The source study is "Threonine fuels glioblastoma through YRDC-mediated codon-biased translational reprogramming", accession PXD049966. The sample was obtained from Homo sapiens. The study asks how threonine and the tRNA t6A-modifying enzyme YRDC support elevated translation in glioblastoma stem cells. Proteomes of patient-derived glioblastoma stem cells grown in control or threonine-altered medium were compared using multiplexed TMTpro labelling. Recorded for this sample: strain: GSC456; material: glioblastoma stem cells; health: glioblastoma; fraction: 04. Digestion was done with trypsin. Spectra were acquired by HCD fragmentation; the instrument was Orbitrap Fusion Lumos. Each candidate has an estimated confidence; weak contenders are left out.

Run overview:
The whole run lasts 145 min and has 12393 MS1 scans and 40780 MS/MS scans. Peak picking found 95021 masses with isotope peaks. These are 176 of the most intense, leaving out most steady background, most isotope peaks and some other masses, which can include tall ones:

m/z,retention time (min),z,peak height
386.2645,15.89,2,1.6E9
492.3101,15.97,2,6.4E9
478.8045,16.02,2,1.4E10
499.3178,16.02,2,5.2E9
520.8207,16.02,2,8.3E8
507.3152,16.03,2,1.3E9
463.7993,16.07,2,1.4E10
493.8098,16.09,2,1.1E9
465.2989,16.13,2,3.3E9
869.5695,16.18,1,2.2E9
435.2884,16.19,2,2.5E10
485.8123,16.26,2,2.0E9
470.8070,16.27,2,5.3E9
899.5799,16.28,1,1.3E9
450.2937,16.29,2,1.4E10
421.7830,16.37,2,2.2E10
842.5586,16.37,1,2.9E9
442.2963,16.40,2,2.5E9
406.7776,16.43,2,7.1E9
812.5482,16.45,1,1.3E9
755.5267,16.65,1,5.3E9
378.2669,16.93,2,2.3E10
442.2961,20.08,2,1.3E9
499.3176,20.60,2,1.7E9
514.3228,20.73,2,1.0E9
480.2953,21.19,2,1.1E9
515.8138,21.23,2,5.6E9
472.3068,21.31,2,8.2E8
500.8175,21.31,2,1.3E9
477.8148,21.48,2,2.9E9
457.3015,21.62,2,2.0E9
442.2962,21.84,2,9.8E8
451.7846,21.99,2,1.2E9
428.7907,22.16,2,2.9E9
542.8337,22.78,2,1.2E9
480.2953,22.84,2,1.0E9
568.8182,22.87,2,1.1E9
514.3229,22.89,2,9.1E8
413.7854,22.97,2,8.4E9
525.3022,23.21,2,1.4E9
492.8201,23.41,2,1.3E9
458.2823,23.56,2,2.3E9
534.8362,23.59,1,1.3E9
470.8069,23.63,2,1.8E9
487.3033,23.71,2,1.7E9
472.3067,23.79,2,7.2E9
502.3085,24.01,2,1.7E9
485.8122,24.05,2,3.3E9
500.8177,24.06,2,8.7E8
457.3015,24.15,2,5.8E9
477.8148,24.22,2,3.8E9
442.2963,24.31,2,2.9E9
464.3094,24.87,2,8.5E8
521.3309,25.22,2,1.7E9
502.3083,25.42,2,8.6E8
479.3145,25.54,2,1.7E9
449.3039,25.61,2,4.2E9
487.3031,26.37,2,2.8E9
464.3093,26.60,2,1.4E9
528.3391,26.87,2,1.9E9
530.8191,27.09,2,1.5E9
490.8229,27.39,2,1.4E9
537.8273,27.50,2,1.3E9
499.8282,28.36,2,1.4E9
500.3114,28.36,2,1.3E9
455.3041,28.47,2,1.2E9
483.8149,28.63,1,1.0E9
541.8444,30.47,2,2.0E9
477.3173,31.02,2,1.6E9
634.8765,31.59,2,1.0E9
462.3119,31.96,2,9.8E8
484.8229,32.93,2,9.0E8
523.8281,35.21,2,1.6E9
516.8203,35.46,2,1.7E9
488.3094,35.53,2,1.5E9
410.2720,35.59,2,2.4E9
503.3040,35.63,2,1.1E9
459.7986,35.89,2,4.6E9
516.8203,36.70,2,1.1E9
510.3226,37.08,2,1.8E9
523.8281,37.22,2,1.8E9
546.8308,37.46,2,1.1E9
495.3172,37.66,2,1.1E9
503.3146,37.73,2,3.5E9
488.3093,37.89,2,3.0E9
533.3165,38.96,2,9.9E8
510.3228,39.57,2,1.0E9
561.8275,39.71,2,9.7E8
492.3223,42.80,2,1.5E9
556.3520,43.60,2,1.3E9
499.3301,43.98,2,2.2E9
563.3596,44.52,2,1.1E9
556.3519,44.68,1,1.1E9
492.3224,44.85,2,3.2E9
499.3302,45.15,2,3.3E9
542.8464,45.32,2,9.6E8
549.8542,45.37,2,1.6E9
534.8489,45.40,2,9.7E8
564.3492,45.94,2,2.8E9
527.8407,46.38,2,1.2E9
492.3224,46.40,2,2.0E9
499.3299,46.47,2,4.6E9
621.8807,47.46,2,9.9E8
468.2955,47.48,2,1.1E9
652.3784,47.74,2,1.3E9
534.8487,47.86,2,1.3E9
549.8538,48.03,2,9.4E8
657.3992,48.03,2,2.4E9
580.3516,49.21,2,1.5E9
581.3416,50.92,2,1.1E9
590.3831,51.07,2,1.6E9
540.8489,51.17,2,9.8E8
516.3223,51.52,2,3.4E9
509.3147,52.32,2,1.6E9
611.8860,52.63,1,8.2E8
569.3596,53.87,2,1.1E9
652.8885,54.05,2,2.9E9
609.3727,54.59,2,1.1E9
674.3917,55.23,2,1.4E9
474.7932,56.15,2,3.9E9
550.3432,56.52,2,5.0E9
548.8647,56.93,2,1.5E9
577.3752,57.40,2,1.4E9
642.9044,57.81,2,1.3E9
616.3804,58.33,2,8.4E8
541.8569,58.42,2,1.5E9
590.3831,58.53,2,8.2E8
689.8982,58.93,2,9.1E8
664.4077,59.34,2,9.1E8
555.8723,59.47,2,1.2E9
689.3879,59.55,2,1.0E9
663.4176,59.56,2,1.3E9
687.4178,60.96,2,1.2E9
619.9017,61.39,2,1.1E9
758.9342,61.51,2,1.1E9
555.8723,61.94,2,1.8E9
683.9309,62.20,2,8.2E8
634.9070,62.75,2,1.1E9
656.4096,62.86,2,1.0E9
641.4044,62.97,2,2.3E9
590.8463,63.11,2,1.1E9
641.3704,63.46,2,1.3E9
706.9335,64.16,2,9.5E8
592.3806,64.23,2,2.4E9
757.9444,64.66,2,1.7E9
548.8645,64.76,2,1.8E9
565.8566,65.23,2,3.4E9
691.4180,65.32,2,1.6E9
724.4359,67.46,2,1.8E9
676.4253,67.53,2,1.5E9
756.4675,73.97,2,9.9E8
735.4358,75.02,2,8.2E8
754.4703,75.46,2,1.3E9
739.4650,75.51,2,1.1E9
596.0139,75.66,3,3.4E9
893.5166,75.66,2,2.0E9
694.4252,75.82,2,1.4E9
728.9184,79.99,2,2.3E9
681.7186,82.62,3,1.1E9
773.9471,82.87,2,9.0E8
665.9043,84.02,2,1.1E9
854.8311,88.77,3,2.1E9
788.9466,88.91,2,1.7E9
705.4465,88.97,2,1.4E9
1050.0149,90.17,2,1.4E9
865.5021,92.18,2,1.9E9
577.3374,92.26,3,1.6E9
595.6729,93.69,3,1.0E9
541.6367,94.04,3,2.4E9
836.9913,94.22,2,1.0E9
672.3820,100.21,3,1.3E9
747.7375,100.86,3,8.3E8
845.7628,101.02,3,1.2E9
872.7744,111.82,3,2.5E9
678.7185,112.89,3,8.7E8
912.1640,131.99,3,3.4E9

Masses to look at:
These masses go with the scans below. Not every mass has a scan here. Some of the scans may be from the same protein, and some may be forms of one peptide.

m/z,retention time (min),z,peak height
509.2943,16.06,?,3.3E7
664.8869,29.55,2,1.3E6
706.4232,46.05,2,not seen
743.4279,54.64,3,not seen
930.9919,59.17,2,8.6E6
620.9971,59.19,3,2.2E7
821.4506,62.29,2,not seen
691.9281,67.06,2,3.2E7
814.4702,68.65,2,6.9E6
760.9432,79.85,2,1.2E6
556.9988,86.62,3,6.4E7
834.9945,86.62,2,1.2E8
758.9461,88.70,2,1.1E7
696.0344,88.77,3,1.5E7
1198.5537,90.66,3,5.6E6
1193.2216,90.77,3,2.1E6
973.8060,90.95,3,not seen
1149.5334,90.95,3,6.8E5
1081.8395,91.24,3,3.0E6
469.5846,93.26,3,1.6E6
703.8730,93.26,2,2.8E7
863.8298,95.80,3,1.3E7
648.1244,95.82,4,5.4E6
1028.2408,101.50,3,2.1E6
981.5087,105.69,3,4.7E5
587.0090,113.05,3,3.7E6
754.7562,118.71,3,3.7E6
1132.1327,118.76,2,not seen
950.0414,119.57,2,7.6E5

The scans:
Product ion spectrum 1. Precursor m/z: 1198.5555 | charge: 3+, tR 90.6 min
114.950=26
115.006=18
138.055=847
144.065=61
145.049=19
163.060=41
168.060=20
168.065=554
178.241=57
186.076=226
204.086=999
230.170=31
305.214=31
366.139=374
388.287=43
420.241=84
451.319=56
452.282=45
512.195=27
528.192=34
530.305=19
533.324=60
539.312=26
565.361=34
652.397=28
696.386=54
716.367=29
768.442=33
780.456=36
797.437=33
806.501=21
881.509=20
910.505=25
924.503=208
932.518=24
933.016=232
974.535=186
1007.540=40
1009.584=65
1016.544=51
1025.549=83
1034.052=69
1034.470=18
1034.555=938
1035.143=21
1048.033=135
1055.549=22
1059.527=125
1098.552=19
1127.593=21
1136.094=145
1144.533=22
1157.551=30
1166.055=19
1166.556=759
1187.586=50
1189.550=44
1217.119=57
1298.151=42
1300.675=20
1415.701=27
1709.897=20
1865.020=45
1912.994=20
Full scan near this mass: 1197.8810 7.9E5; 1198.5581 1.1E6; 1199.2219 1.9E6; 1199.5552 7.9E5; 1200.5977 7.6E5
Top candidate: (tmtpro)-DIYTFDGALN(HexNAc3Hex6Fuc1)K(tmtpro) at M+1
Estimated probability: 0.90
Protein: Leukocyte surface antigen CD47 (CD47, Q08722)
Interpreted peaks:
204.086 → HexNAc oxonium
1034.555 → Y1^2+
138.055 → HexNAc fragment oxonium
168.065 → HexNAc-2H2O oxonium
366.139 → HexHexNAc oxonium
933.016 → Y0^2+
186.076 → HexNAc-H2O oxonium
1136.094 → Y2^2+
1059.527 → b6
420.241 → b1
144.065 → HexNAc fragment oxonium
533.324 → b2
1217.119 → Y3^2+
451.319 → y1
696.386 → b3
1187.586 → b8
1865.020 → Y0
1298.151 → Y4^2+
528.192 → Hex2HexNAc oxonium
565.361 → y2
797.437 → b4
305.214 → intact tag
512.195 → HexHexNAcFuc oxonium
806.501 → y5
1300.675 → b9

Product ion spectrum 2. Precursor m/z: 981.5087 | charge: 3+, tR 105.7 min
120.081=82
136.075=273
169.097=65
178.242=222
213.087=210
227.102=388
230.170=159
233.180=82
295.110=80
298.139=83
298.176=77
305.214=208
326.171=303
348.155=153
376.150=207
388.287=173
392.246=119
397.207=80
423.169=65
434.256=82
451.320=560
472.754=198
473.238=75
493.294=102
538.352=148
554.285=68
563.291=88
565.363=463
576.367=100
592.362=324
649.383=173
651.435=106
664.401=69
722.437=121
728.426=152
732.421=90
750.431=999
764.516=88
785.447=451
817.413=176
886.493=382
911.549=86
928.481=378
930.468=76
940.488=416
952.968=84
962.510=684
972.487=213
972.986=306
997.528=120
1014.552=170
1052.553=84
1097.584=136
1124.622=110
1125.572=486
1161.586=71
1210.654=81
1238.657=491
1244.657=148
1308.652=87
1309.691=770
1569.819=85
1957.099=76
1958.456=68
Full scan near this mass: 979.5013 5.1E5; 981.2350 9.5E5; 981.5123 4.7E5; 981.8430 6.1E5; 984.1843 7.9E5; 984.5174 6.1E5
Top candidate: (tmtpro)-STVGTPDYIAPEVFM(ox)QTGYNK(tmtpro)
Estimated probability: 0.99
Protein: Serine/threonine-protein kinase 38 (STK38, Q15208) (or a close relative)
Interpreted peaks:
750.431 → b5
1309.691 → b10
962.510 → b7
451.320 → y1
1238.657 → b9
1125.572 → b8
565.363 → y2
785.447 → y4
227.102 → int(PE)
886.493 → y5
592.362 → b3
326.171 → int(PEV)
136.075 → imm. Y
213.087 → int(PD)
305.214 → intact tag
376.150 → int(PDY)
817.413 → y11^2+
649.383 → b4
1014.552 → y6
728.426 → y3
1244.657 → y8-CH4SO
1097.584 → a8
722.437 → a5
997.528 → y6-NH3
392.246 → b1
493.294 → b2
732.421 → b5-H2O
1308.652 → y8
1569.819 → y11-CH4SO
298.139 → int(APE)
120.081 → imm. F
1210.654 → a9
295.110 → int(FM(ox))
397.207 → int(APEV)
473.238 → int(PEVF)
1161.586 → y7
169.097 → int(AP)
423.169 → int(FM(ox)Q)

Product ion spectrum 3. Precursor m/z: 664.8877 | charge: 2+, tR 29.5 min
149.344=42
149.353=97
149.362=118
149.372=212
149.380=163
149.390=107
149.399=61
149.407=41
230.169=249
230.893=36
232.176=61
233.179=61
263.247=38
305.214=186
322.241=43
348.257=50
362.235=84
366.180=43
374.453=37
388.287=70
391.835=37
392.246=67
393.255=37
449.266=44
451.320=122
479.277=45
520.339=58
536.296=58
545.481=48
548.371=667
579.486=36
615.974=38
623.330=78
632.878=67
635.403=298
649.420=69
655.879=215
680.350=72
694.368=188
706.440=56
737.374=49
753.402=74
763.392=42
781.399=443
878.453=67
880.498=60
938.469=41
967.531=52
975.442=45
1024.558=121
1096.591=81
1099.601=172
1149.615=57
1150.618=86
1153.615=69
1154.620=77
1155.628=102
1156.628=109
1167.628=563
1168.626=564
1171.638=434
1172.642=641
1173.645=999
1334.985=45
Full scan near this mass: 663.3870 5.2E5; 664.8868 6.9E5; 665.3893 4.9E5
Top candidate: (tmtpro)-GSSSGTPK(tmtpro)
Estimated probability: 0.99
Protein: Mitogen-activated protein kinase kinase kinase 11 (MAP3K11, Q16584)
Interpreted peaks:
548.371 → y2
781.399 → b6
655.879 → precursor-H2O^2+
305.214 → intact tag
451.320 → y1
362.235 → b1
623.330 → b4
753.402 → a6
680.350 → b5
649.420 → y3
878.453 → b7
880.498 → y6
536.296 → b3
706.440 → y4
967.531 → y7
449.266 → b2
763.392 → b6-H2O

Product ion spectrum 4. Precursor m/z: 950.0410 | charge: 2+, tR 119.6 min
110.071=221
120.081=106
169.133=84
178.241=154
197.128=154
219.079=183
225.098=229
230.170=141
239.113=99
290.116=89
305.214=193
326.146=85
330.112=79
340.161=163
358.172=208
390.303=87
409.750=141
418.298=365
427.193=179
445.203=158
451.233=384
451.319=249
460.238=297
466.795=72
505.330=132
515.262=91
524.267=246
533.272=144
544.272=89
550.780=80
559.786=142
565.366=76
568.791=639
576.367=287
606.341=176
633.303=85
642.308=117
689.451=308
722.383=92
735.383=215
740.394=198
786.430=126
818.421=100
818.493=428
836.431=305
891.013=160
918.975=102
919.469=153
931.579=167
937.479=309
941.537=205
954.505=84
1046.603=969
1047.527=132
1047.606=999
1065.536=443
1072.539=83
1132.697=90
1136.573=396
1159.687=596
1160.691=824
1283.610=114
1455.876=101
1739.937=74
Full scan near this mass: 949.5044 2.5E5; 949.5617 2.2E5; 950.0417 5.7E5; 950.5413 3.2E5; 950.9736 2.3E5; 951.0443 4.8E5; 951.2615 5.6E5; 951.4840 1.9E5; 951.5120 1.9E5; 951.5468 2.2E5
Top candidate: (tmtpro)-LSAIEIDIPVVSHTT
Estimated probability: 0.99
Protein: Claudin-12 (CLDN12, P56749)
Interpreted peaks:
1047.606 → b7 M+1
1046.603 → b7
1160.691 → b8 M+1
1159.687 → b8
818.493 → b5
418.298 → b1
689.451 → b4
576.367 → b3
110.071 → imm. H
358.172 → y3
740.394 → y7
305.214 → intact tag
427.193 → y4-H2O
931.579 → b6
340.161 → y3-H2O
445.203 → y4
505.330 → b2
722.383 → y7-H2O
544.272 → y5
390.303 → a1
326.146 → int(SHT)

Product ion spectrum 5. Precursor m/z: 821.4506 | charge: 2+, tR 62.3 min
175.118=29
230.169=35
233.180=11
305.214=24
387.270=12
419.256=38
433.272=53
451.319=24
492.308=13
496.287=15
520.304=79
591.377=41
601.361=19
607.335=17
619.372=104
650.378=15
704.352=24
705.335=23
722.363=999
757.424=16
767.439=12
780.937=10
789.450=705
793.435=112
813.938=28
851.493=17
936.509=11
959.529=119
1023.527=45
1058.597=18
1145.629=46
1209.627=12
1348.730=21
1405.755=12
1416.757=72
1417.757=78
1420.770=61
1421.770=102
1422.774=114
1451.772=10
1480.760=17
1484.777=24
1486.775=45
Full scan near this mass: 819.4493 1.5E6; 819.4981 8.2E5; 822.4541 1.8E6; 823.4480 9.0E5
Top candidate: (tmtpro)-QSVPYGM(ox)ATVIR
Estimated probability: 0.90
Protein: Junctophilin-1 (JPH1, Q9HDC5)
Interpreted peaks:
789.450 → precursor-CH4SO^2+
959.529 → y9-CH4SO
619.372 → b3
520.304 → b2
433.272 → b1
1145.629 → y11-CH4SO
1023.527 → y9
591.377 → a3
175.118 → y1
305.214 → intact tag
601.361 → b3-H2O
1058.597 → y10-CH4SO
492.308 → a2
387.270 → y3
1209.627 → y11
936.509 → b6

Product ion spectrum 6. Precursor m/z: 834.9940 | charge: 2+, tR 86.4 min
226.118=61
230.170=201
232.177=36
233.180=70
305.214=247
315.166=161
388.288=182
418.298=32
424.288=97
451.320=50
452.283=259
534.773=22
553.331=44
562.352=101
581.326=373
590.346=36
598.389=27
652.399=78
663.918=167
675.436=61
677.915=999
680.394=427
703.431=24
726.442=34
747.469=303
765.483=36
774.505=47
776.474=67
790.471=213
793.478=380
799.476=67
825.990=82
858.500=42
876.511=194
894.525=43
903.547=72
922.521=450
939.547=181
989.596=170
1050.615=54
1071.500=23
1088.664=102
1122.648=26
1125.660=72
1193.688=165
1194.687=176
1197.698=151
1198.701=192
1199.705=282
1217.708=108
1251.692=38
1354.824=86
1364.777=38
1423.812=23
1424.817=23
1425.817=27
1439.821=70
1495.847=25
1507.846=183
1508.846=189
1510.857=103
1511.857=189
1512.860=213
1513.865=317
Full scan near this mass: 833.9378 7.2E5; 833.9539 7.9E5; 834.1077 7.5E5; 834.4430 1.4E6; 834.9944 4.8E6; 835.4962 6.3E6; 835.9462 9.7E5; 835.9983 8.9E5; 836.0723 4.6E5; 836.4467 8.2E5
Top candidate: (tmtpro)-FEVIEK(tmtpro)PQA
Estimated probability: 0.99
Protein: ATP synthase peripheral stalk subunit F6, mitochondrial (ATP5PF, P18859)
Interpreted peaks:
677.915 → b6^2+
922.521 → b5
680.394 → b3
793.478 → b4
581.326 → b2
747.469 → y4
1199.705 → y8-H2O
452.283 → b1
305.214 → intact tag
790.471 → b8^2+
876.511 → y5
989.596 → y6
315.166 → y3
1217.708 → y8
1088.664 → y7
562.352 → int(EK(tmtpro))
424.288 → a1
1354.824 → b6
825.990 → precursor-H2O^2+
652.399 → a3
675.436 → int(IEK(tmtpro))
226.118 → int(PQ)
774.505 → int(VIEK(tmtpro))
553.331 → a2
894.525 → a5
858.500 → y5-H2O
765.483 → a4
726.442 → b7^2+

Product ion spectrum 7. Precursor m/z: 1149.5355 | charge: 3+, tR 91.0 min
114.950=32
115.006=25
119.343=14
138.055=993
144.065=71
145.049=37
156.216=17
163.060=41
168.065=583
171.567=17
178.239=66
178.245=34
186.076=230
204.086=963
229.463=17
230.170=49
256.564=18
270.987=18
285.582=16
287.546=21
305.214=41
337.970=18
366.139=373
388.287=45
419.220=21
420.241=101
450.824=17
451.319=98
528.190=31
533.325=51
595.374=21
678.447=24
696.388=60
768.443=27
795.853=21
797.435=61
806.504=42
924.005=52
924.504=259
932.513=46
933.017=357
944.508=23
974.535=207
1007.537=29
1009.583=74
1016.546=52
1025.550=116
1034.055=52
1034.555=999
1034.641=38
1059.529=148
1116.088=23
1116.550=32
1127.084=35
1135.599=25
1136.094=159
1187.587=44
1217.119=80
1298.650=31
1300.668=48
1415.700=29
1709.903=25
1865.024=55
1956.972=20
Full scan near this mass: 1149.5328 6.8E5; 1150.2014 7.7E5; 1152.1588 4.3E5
Top candidate: (tmtpro)-DIYTFDGALN(HexNAc3Hex6)K(tmtpro)
Estimated probability: 0.90
Protein: Leukocyte surface antigen CD47 (CD47, Q08722)
Interpreted peaks:
1034.555 → Y1^2+
138.055 → HexNAc fragment oxonium
204.086 → HexNAc oxonium
168.065 → HexNAc-2H2O oxonium
366.139 → HexHexNAc oxonium
933.017 → Y0^2+
186.076 → HexNAc-H2O oxonium
1136.094 → Y2^2+
1059.529 → b6
420.241 → b1
451.319 → y1
1217.119 → Y3^2+
144.065 → HexNAc fragment oxonium
797.435 → b4
696.388 → b3
1865.024 → Y0
533.325 → b2
1300.668 → b9
1187.587 → b8
806.504 → y5
305.214 → intact tag
1116.550 → b7
528.190 → Hex2HexNAc oxonium
678.447 → y3
944.508 → b5

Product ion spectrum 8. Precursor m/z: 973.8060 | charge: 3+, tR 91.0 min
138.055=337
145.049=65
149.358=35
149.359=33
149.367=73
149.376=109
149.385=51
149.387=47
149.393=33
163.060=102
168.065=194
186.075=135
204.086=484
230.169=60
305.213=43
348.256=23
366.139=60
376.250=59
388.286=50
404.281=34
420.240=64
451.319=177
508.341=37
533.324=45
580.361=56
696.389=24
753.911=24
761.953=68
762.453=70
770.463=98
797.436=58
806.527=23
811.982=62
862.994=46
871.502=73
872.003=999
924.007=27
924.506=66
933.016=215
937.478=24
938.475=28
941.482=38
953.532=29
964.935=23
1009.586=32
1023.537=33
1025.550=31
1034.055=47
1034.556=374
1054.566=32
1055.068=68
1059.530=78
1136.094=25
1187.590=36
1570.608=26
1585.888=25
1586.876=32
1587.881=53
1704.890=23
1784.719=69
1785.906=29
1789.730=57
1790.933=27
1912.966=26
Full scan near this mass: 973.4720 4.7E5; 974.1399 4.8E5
Top candidate: (tmtpro)-DIYTFDGALN(HexNAc2Hex4)K(tmtpro)
Estimated probability: 0.90
Protein: Leukocyte surface antigen CD47 (CD47, Q08722)
Interpreted peaks:
204.086 → HexNAc oxonium
1034.556 → Y1^2+
138.055 → HexNAc fragment oxonium
933.016 → Y0^2+
168.065 → HexNAc-2H2O oxonium
451.319 → y1
186.075 → HexNAc-H2O oxonium
1059.530 → b6
420.240 → b1
366.139 → HexHexNAc oxonium
797.436 → b4
533.324 → b2
305.213 → intact tag
1187.590 → b8
1136.094 → Y2^2+
696.389 → b3

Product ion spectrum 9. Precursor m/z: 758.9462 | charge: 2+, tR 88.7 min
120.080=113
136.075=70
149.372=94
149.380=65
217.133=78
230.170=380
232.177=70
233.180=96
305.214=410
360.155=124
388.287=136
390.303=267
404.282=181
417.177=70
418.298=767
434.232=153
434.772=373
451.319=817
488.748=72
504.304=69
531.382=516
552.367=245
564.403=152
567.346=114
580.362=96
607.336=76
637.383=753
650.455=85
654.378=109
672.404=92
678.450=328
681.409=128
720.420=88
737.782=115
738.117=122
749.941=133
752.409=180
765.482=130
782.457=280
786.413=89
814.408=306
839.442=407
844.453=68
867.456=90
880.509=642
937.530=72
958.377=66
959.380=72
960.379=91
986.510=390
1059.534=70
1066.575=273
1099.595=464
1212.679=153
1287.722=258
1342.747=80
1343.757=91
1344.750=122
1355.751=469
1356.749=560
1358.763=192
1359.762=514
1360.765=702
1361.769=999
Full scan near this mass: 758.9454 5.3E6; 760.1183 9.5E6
Top candidate: (tmtpro)-LLFSDGEK(tmtpro)
Estimated probability: 0.99
Protein: Deoxynucleotidyltransferase terminal-interacting protein 1 (DNTTIP1, Q9H147)
Interpreted peaks:
451.319 → y1
418.298 → b1
637.383 → y3
880.509 → b5
531.382 → b2
1099.595 → y7
305.214 → intact tag
839.442 → y5
986.510 → y6
678.450 → b3
1066.575 → b7
390.303 → a1
752.409 → y4
749.941 → precursor-H2O^2+
765.482 → b4
120.080 → imm. F
580.362 → y2
650.455 → a3
937.530 → b6

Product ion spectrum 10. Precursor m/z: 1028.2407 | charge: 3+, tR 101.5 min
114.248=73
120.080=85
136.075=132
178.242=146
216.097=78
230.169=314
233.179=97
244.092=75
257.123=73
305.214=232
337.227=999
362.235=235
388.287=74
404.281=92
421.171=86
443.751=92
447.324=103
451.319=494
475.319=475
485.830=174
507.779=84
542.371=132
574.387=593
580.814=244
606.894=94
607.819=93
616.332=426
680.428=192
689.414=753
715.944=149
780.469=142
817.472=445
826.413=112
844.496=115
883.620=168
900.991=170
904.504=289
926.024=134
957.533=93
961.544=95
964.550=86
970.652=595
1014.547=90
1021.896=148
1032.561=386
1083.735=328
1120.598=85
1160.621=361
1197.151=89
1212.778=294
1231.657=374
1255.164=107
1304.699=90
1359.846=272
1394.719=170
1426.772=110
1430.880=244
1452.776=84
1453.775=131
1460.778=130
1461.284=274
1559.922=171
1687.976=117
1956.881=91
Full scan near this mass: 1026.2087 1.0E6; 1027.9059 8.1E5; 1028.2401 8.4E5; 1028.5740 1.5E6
Top candidate: no confident match
Several fragments fit a peptide of similar m/z: (tmtpro)-GIVDQSQQAYQEAFEISK(tmtpro)K(tmtpro) (3+, m/z 1027.91): y1 451.319, b2 475.319, b3 574.387, b4 689.414, b5 817.472, y2 883.620, b6 904.504, y3 970.652, b7 1032.561, y4 1083.735, b8 1160.621, y5 1212.778, b9 1231.657, y6 1359.846, b10 1394.719, y7 1430.880, y8 1559.922

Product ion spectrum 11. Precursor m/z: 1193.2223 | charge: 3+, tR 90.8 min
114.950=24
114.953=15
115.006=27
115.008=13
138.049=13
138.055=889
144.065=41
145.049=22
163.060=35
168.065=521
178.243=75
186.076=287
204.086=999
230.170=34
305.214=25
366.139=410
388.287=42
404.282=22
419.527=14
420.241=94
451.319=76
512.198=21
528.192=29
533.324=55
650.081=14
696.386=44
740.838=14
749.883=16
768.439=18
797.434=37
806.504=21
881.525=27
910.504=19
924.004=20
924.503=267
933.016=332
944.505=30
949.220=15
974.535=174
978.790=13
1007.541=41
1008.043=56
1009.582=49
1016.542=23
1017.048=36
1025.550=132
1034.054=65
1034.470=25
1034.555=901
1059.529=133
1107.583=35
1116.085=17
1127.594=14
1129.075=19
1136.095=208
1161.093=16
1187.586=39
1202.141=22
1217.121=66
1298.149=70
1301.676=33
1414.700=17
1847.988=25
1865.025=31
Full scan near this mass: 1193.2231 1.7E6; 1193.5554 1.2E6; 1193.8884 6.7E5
Top candidate: (tmtpro)-DIYTFDGALNK(tmtpro), glycosylated (about 1712 Da of glycan, composition uncertain), taking the precursor as the M+1 isotope peak
Estimated probability: 0.90
Protein: Leukocyte surface antigen CD47 (CD47, Q08722)
Interpreted peaks:
204.086 → HexNAc oxonium
1034.555 → Y1^2+
138.055 → HexNAc fragment oxonium
168.065 → HexNAc-2H2O oxonium
366.139 → HexHexNAc oxonium
933.016 → Y0^2+
186.076 → HexNAc-H2O oxonium
1136.095 → Y2^2+
1059.529 → b6
420.241 → b1
451.319 → y1
1298.149 → Y4^2+
1217.121 → Y3^2+
533.324 → b2
696.386 → b3
144.065 → HexNAc fragment oxonium
1187.586 → b8
797.434 → b4
1107.583 → Y1+Fuc^2+
1865.025 → Y0
944.505 → b5
528.192 → Hex2HexNAc oxonium
305.214 → intact tag
806.504 → y5
512.198 → HexHexNAcFuc oxonium

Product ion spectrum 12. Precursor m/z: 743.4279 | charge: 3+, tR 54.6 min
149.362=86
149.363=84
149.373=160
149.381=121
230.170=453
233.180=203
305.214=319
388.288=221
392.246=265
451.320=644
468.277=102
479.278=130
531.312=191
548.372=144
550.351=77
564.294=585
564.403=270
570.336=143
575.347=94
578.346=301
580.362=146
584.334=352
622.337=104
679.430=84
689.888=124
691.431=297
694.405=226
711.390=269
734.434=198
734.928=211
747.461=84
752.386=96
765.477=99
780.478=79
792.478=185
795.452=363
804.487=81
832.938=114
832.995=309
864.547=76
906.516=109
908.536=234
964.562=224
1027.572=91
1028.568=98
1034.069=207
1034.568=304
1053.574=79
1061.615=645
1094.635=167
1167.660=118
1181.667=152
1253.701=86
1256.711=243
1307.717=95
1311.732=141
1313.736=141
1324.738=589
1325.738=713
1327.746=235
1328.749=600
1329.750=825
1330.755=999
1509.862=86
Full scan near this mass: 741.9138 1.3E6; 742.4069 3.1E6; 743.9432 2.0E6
Top candidate: (tmtpro)-SGN(deam)GNK(tmtpro)PPSTDLK(tmtpro)
Estimated probability: 0.98
Protein: Ras-related protein Rab-13 (RAB13, P51153)
Interpreted peaks:
1061.615 → y7
451.320 → y1
564.294 → b3
584.334 → b6^2+
305.214 → intact tag
832.995 → y10^2+
564.403 → y2
392.246 → b1
964.562 → y6
531.312 → y7^2+
1167.660 → b6
832.938 → b11^2+
679.430 → y3
747.461 → y8^2+
804.487 → y9^2+
780.478 → y4

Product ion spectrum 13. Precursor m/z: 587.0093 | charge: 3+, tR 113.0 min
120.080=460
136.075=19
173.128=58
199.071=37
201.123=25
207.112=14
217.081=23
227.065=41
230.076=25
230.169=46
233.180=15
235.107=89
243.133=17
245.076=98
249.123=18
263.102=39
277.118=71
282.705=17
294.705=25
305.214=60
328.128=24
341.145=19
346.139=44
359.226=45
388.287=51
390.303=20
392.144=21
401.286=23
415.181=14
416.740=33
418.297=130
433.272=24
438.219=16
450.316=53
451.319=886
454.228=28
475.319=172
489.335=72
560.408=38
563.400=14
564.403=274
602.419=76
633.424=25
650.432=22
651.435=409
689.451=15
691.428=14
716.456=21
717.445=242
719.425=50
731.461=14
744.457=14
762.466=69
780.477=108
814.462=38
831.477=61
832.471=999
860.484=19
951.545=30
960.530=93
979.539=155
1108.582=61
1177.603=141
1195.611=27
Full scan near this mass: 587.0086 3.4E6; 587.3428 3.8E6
Top candidate: (tmtpro)-LGLEDFESLK(tmtpro)
Estimated probability: 0.99
Protein: Serine/threonine-protein kinase 38 (STK38, Q15208)
Interpreted peaks:
832.471 → b5
451.319 → y1
120.080 → imm. F
651.435 → y3
564.403 → y2
717.445 → b4
475.319 → b2
979.539 → b6
1177.603 → b8-H2O
418.297 → b1
780.477 → y4
245.076 → int(ED)
235.107 → int(DF-CO)
277.118 → int(FE)
762.466 → y4-H2O
1108.582 → b7
305.214 → intact tag
173.128 → int(SL-CO)
227.065 → int(ED-H2O)
263.102 → int(DF)
560.408 → a3
814.462 → b5-H2O
199.071 → int(ES-H2O)
951.545 → a6
1195.611 → b8
633.424 → y3-H2O
201.123 → int(SL)
217.081 → int(ES)
392.144 → int(EDF)
390.303 → a1
249.123 → int(FE-CO)
282.705 → y2^2+
243.133 → int(LE)
689.451 → a4
415.181 → int(GLED)

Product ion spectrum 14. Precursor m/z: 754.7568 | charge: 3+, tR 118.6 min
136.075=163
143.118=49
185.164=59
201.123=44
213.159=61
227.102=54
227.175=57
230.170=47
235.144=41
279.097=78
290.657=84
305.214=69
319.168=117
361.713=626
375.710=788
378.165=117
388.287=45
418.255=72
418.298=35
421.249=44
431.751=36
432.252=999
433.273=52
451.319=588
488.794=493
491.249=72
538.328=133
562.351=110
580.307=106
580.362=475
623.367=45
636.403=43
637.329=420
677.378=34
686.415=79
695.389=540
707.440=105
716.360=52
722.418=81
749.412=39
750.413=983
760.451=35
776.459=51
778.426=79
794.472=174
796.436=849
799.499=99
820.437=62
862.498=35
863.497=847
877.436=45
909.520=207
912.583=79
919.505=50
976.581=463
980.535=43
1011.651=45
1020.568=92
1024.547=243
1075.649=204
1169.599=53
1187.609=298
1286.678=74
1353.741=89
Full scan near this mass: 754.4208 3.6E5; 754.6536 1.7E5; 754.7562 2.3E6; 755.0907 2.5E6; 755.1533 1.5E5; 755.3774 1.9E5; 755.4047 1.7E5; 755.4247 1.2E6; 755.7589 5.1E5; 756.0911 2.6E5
Top candidate: (tmtpro)-GAM(ox)GIILVYDITDEK(tmtpro)
Estimated probability: 0.99
Protein: Ras-related protein Rab-13 (RAB13, P51153)
Interpreted peaks:
750.413 → b5
796.436 → y4
863.497 → b6
451.319 → y1
695.389 → y3
580.362 → y2
976.581 → b7
637.329 → b4
1187.609 → y7
1024.547 → y6
909.520 → y5
1075.649 → b8
136.075 → imm. Y
378.165 → int(VYD)
562.351 → y2-H2O
580.307 → b3
799.499 → b6-CH4SO
1353.741 → b10
722.418 → a5
686.415 → b5-CH4SO
912.583 → b7-CH4SO
778.426 → y4-H2O
279.097 → int(YD)
1286.678 → y8
491.249 → int(LVYD)
305.214 → intact tag
213.159 → int(LV)
185.164 → int(LV-CO)
227.175 → int(II)
1169.599 → y7-H2O
433.273 → b2
1011.651 → b8-CH4SO
677.378 → y3-H2O

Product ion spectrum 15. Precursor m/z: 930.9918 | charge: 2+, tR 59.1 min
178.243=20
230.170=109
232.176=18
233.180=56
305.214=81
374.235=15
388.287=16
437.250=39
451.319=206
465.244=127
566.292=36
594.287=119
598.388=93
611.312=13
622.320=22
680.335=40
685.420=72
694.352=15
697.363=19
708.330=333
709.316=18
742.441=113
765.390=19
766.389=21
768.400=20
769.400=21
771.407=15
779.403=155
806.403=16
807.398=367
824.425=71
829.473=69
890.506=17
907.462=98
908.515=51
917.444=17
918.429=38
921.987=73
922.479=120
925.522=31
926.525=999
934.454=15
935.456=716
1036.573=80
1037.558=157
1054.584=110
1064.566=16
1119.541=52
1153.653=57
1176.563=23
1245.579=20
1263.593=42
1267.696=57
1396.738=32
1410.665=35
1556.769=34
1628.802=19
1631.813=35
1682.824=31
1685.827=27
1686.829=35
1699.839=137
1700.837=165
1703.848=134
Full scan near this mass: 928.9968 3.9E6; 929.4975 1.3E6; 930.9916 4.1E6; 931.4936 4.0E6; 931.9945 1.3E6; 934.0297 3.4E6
Top candidate: (tmtpro)-C(cam)ENVQPSGSFK(tmtpro)
Estimated probability: 0.99
Protein: Serine dehydratase-like (SDSL, Q96GA7)
Interpreted peaks:
926.525 → y6
935.456 → b5
807.398 → b4
708.330 → b3
451.319 → y1
1037.558 → y7-NH3
779.403 → a4
465.244 → b1
922.479 → precursor-NH3^2+
594.287 → b2
742.441 → y4
1054.584 → y7
907.462 → a5
598.388 → y2
305.214 → intact tag
1036.573 → y7-H2O
921.987 → precursor-H2O^2+
685.420 → y3
829.473 → y5
1153.653 → y8
1267.696 → y9
1119.541 → b7
908.515 → y6-H2O
1263.593 → b9
680.335 → a3
437.250 → a1
918.429 → b5-NH3
566.292 → a2
1410.665 → b10
1396.738 → y10
1176.563 → b8
1245.579 → b9-H2O
917.444 → b5-H2O

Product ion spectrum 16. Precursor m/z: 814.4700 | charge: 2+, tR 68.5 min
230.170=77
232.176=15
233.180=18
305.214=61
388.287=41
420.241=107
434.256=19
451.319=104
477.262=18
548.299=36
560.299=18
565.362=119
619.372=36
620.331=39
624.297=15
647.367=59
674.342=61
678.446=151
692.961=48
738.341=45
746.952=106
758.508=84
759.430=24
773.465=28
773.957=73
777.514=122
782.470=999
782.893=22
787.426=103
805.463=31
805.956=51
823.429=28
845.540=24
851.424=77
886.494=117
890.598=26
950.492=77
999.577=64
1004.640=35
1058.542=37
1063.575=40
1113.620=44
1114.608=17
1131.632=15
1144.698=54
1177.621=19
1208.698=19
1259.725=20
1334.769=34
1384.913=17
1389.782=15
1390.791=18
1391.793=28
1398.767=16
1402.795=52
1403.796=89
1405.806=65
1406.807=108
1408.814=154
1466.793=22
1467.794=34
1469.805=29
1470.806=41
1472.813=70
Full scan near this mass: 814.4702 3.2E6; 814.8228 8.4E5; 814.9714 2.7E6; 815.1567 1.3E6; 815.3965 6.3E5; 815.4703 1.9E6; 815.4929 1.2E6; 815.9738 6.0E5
Top candidate: (tmtpro)-DGM(ox)NIVLNK(tmtpro)
Estimated probability: 0.99
Protein: Integrator complex subunit 3 (INTS3, Q68E01)
Interpreted peaks:
782.470 → precursor-CH4SO^2+
678.446 → y3
777.514 → y4
565.362 → y2
886.494 → b6-CH4SO
420.241 → b1
451.319 → y1
787.426 → b5-CH4SO
950.492 → b6
851.424 → b5
999.577 → b7-CH4SO
674.342 → b4-CH4SO
305.214 → intact tag
1144.698 → y8-CH4SO
805.956 → precursor-NH3^2+
738.341 → b4
1113.620 → b8-CH4SO
1063.575 → b7
1004.640 → y6
805.463 → precursor-H2O^2+
823.429 → a5
890.598 → y5
1177.621 → b8
1208.698 → y8
477.262 → b2
560.299 → b3-CH4SO
624.297 → b3

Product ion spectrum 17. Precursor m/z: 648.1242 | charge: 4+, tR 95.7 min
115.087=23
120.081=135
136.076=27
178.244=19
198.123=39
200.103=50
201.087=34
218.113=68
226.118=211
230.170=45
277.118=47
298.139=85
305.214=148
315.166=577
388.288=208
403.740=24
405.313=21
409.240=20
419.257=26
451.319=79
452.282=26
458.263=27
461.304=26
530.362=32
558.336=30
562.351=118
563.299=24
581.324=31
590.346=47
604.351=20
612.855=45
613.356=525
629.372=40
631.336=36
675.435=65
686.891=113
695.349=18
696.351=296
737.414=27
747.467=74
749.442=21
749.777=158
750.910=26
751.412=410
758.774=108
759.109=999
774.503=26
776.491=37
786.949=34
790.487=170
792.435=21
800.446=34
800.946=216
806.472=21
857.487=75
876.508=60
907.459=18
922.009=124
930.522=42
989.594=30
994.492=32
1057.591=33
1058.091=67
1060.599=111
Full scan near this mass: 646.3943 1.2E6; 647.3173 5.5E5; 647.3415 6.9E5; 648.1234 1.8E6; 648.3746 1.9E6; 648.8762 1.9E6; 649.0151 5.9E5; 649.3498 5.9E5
Relative to scan 6, the neutral mass is about 920.49 Da heavier. The peaks in common include that scan's b1, b2, y3, y4, y5 and y6.
Top candidate: (tmtpro)-FEDPK(tmtpro)FEVIEK(tmtpro)PQA
Estimated probability: 0.99
Protein: ATP synthase peripheral stalk subunit F6, mitochondrial (ATP5PF, P18859)
Interpreted peaks:
759.109 → b11^3+
315.166 → y3
613.356 → b5^2+
751.412 → b7^2+
696.351 → b3
800.946 → b8^2+
226.118 → int(PQ)
305.214 → intact tag
120.081 → imm. F
922.009 → b10^2+
562.351 → int(EK(tmtpro))
686.891 → b6^2+
1060.599 → y13-H2O^2+
298.139 → y3-NH3
857.487 → b9^2+
747.467 → y4
218.113 → y2
675.435 → int(IEK(tmtpro))
876.508 → y5
200.103 → y2-H2O
277.118 → int(FE)
198.123 → int(PQ-CO)
201.087 → y2-NH3
530.362 → int(PK(tmtpro))
581.324 → b2
989.594 → y6
774.503 → int(VIEK(tmtpro))
452.282 → b1
806.472 → int(PK(tmtpro)FE)
792.435 → b8-NH3^2+
604.351 → b5-H2O^2+

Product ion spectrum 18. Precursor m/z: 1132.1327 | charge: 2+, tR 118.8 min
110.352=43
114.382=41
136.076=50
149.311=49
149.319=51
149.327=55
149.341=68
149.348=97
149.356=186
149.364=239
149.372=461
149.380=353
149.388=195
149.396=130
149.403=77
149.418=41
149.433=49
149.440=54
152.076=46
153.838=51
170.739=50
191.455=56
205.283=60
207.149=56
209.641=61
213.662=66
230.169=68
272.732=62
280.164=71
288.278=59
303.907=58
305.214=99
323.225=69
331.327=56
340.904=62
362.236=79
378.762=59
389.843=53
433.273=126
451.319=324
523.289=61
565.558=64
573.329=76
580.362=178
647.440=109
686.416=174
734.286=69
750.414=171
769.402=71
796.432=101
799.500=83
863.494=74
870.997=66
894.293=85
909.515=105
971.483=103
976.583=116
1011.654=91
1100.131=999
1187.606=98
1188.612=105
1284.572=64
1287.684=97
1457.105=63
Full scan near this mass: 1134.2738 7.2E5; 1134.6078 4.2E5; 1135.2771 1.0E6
Top candidate: (tmtpro)-GAM(ox)GIILVYDITDEK(tmtpro) at M+1
Estimated probability: 0.99
Protein: Ras-related protein Rab-13 (RAB13, P51153)
Interpreted peaks:
451.319 → y1
580.362 → y2
686.416 → b5-CH4SO
750.414 → b5
433.273 → b2
976.583 → b7
1188.612 → y7 M+1
909.515 → y5
796.432 → y4
305.214 → intact tag
1187.606 → y7
1011.654 → b8-CH4SO
799.500 → b6-CH4SO
362.236 → b1
573.329 → b4-CH4SO
863.494 → b6
136.076 → imm. Y

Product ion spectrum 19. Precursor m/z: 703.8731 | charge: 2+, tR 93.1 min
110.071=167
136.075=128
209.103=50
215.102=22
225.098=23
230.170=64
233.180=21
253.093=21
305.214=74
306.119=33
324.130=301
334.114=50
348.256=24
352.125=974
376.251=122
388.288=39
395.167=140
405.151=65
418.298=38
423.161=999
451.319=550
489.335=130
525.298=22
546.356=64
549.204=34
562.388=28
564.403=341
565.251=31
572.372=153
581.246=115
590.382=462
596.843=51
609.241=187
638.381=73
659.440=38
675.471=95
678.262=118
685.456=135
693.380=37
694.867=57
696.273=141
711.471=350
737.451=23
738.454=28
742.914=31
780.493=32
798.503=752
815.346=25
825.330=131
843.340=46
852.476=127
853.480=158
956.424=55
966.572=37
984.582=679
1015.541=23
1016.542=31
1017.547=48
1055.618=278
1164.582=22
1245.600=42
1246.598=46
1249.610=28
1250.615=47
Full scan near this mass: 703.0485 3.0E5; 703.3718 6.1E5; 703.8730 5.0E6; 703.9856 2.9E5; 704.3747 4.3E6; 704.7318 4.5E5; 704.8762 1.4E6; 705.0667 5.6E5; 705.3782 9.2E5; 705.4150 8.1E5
Top candidate: (ac)-GDHAWSFLK(tmtpro)
Estimated probability: 0.99
Protein: ADP/ATP translocase 1 (SLC25A4, P12235)
Interpreted peaks:
423.161 → b4
352.125 → b3
798.503 → y4
984.582 → y5
451.319 → y1
711.471 → y3
564.403 → y2
324.130 → a3
1055.618 → y6
609.241 → b5
110.071 → imm. H
696.273 → b6
395.167 → a4
825.330 → b7-H2O
678.262 → b6-H2O
581.246 → a5
305.214 → intact tag
405.151 → b4-H2O
694.867 → precursor-H2O^2+
956.424 → b8
596.843 → y7^2+
209.103 → int(HA)
334.114 → b3-H2O
843.340 → b7
966.572 → y5-H2O
780.493 → y4-H2O
815.346 → a7
225.098 → int(DH-CO)
253.093 → int(DH)

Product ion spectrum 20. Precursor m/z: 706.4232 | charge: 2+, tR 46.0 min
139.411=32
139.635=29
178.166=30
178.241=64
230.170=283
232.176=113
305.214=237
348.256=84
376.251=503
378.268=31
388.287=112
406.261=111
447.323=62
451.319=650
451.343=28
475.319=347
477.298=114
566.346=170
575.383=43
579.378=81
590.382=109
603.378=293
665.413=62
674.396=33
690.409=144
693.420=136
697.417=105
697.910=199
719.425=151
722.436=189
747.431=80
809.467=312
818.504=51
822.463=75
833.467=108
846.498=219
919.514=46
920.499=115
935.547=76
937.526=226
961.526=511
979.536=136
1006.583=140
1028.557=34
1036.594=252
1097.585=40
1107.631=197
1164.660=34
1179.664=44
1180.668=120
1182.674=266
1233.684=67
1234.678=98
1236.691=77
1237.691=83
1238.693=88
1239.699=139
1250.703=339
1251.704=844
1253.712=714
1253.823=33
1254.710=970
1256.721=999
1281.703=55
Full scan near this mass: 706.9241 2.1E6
Top candidate: (tmtpro)-TALENQK(tmtpro)
Estimated probability: 0.99
Protein: Syntaxin-4 (STX4, Q12846)
Interpreted peaks:
451.319 → y1
961.526 → b6
305.214 → intact tag
697.910 → precursor-NH3^2+
719.425 → b4
1006.583 → y6
693.420 → y3
477.298 → b2
406.261 → b1
590.382 → b3
833.467 → b5
697.417 → precursor-H2O^2+
579.378 → y2
935.547 → y5
822.463 → y4
378.268 → a1

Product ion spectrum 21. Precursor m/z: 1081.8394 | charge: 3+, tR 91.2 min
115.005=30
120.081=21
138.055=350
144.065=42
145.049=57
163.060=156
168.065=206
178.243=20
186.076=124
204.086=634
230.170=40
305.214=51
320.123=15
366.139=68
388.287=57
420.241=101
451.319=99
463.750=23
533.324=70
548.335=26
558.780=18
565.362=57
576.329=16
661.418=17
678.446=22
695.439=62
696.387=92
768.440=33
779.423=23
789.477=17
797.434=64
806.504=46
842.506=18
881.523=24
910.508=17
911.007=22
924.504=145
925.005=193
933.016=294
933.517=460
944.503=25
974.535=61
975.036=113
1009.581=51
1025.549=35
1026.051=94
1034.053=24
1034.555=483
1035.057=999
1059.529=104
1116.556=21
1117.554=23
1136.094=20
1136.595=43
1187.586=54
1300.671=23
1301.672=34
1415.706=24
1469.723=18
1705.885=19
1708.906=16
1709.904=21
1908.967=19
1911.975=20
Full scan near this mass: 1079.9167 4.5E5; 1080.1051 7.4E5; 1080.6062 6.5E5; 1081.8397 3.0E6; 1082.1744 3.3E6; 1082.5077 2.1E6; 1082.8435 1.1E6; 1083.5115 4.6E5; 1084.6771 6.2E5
Top candidate: (tmtpro)-DIYTFDGALN(HexNAc2Hex6)K(tmtpro)
Estimated probability: 0.90
Protein: Leukocyte surface antigen CD47 (CD47, Q08722)
Interpreted peaks:
1035.057 → Y1^2+ M+1
204.086 → HexNAc oxonium
1034.555 → Y1^2+
933.517 → Y0^2+ M+1
138.055 → HexNAc fragment oxonium
933.016 → Y0^2+
168.065 → HexNAc-2H2O oxonium
186.076 → HexNAc-H2O oxonium
1059.529 → b6
420.241 → b1
451.319 → y1
696.387 → b3
533.324 → b2
366.139 → HexHexNAc oxonium
797.434 → b4
565.362 → y2
1187.586 → b8
305.214 → intact tag
806.504 → y5
1136.595 → Y2^2+ M+1
144.065 → HexNAc fragment oxonium
1301.672 → b9 M+1
548.335 → y2-NH3
944.503 → b5
1117.554 → b7 M+1
1300.671 → b9
779.423 → b4-H2O
678.446 → y3
120.081 → imm. F
1116.556 → b7
1136.094 → Y2^2+
789.477 → y5-NH3
661.418 → y3-NH3
320.123 → int(FDG)

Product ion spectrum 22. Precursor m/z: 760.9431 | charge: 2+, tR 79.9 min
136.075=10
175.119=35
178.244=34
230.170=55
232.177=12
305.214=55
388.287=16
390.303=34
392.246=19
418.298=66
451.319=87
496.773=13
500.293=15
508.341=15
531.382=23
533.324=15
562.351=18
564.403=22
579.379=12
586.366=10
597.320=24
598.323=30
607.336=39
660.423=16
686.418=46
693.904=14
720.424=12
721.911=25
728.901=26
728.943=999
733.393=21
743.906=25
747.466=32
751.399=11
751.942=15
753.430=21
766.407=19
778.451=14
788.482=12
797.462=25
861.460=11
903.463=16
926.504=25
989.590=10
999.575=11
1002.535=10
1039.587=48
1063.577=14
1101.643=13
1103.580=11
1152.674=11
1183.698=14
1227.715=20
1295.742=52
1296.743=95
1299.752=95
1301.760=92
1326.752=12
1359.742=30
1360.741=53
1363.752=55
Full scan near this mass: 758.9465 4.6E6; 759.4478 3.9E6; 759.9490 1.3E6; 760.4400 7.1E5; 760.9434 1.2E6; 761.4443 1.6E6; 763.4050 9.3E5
Top candidate: (tmtpro)-LLEQM(ox)GALAVR
Estimated probability: 0.90
Protein: Zinc finger BED domain-containing protein 3 (ZBED3, Q96IU2)
Interpreted peaks:
728.943 → precursor-CH4SO^2+
418.298 → b1
305.214 → intact tag
1039.587 → y10-CH4SO
175.119 → y1
390.303 → a1
926.504 → y9-CH4SO
797.462 → y8-CH4SO
531.382 → b2
660.423 → b3
751.942 → precursor-H2O^2+
1063.577 → b7
1183.698 → b9-CH4SO
788.482 → b4
1103.580 → y10
861.460 → y8
999.575 → b7-CH4SO
586.366 → y6

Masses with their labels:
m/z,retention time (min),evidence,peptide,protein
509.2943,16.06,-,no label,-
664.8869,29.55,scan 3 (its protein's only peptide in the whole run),(tmtpro)-GSSSGTPK(tmtpro),MAP3K11 (rests on one peptide)
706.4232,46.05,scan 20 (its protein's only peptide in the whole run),(tmtpro)-TALENQK(tmtpro),STX4 (rests on one peptide)
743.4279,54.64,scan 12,(tmtpro)-SGN(deam)GNK(tmtpro)PPSTDLK(tmtpro),RAB13
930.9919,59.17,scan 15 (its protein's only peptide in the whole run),(tmtpro)-C(cam)ENVQPSGSFK(tmtpro),SDSL (rests on one peptide)
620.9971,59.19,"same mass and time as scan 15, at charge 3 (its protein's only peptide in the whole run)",(tmtpro)-C(cam)ENVQPSGSFK(tmtpro),SDSL (rests on one peptide)
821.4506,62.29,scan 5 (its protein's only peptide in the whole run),(tmtpro)-QSVPYGM(ox)ATVIR,JPH1 (rests on one peptide)
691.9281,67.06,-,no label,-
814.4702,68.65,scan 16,(tmtpro)-DGM(ox)NIVLNK(tmtpro),INTS3
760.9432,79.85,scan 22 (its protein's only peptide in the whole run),(tmtpro)-LLEQM(ox)GALAVR,ZBED3 (rests on one peptide)
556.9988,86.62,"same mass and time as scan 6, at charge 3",(tmtpro)-FEVIEK(tmtpro)PQA,ATP5PF
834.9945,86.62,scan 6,(tmtpro)-FEVIEK(tmtpro)PQA,ATP5PF
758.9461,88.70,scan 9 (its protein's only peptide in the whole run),(tmtpro)-LLFSDGEK(tmtpro),DNTTIP1 (rests on one peptide)
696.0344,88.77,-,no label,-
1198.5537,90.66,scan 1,(tmtpro)-DIYTFDGALN(HexNAc3Hex6Fuc1)K(tmtpro) at M+1,CD47
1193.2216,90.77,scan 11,"(tmtpro)-DIYTFDGALNK(tmtpro) carrying about 1712 Da of N-glycan of unsettled composition, taking the precursor as the M+1 isotope peak",CD47
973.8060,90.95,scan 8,(tmtpro)-DIYTFDGALN(HexNAc2Hex4)K(tmtpro),CD47
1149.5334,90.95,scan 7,(tmtpro)-DIYTFDGALN(HexNAc3Hex6)K(tmtpro),CD47
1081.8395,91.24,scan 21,(tmtpro)-DIYTFDGALN(HexNAc2Hex6)K(tmtpro),CD47
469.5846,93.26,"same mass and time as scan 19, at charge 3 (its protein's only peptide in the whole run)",(ac)-GDHAWSFLK(tmtpro),SLC25A4 (rests on one peptide)
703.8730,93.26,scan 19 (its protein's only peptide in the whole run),(ac)-GDHAWSFLK(tmtpro),SLC25A4 (rests on one peptide)
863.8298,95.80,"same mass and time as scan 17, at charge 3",(tmtpro)-FEDPK(tmtpro)FEVIEK(tmtpro)PQA,ATP5PF
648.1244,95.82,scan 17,(tmtpro)-FEDPK(tmtpro)FEVIEK(tmtpro)PQA,ATP5PF
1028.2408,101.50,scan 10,no label,-
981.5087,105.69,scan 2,(tmtpro)-STVGTPDYIAPEVFM(ox)QTGYNK(tmtpro),STK38 (or a close relative)
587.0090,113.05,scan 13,(tmtpro)-LGLEDFESLK(tmtpro),STK38
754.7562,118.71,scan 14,(tmtpro)-GAM(ox)GIILVYDITDEK(tmtpro),RAB13
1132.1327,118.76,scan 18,(tmtpro)-GAM(ox)GIILVYDITDEK(tmtpro) at M+1,RAB13
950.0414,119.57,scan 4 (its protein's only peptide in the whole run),(tmtpro)-LSAIEIDIPVVSHTT,CLDN12 (rests on one peptide)

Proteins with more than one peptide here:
- Scans 2 and 13: 2 peptides of Serine/threonine-protein kinase 38 (STK38, Q15208). These scans cover residues 84-93 and 281-301 of its 465 residues. 1 of the peptides could also come from a close relative.
- Scans 6 and 17: 2 peptides of ATP synthase peripheral stalk subunit F6, mitochondrial (ATP5PF, P18859). These scans cover residues 95-108 of its 108 residues.
- Scans 12, 14 and 18: 2 peptides of Ras-related protein Rab-13 (RAB13, P51153). These scans cover residues 80-94 and 178-190 of its 203 residues.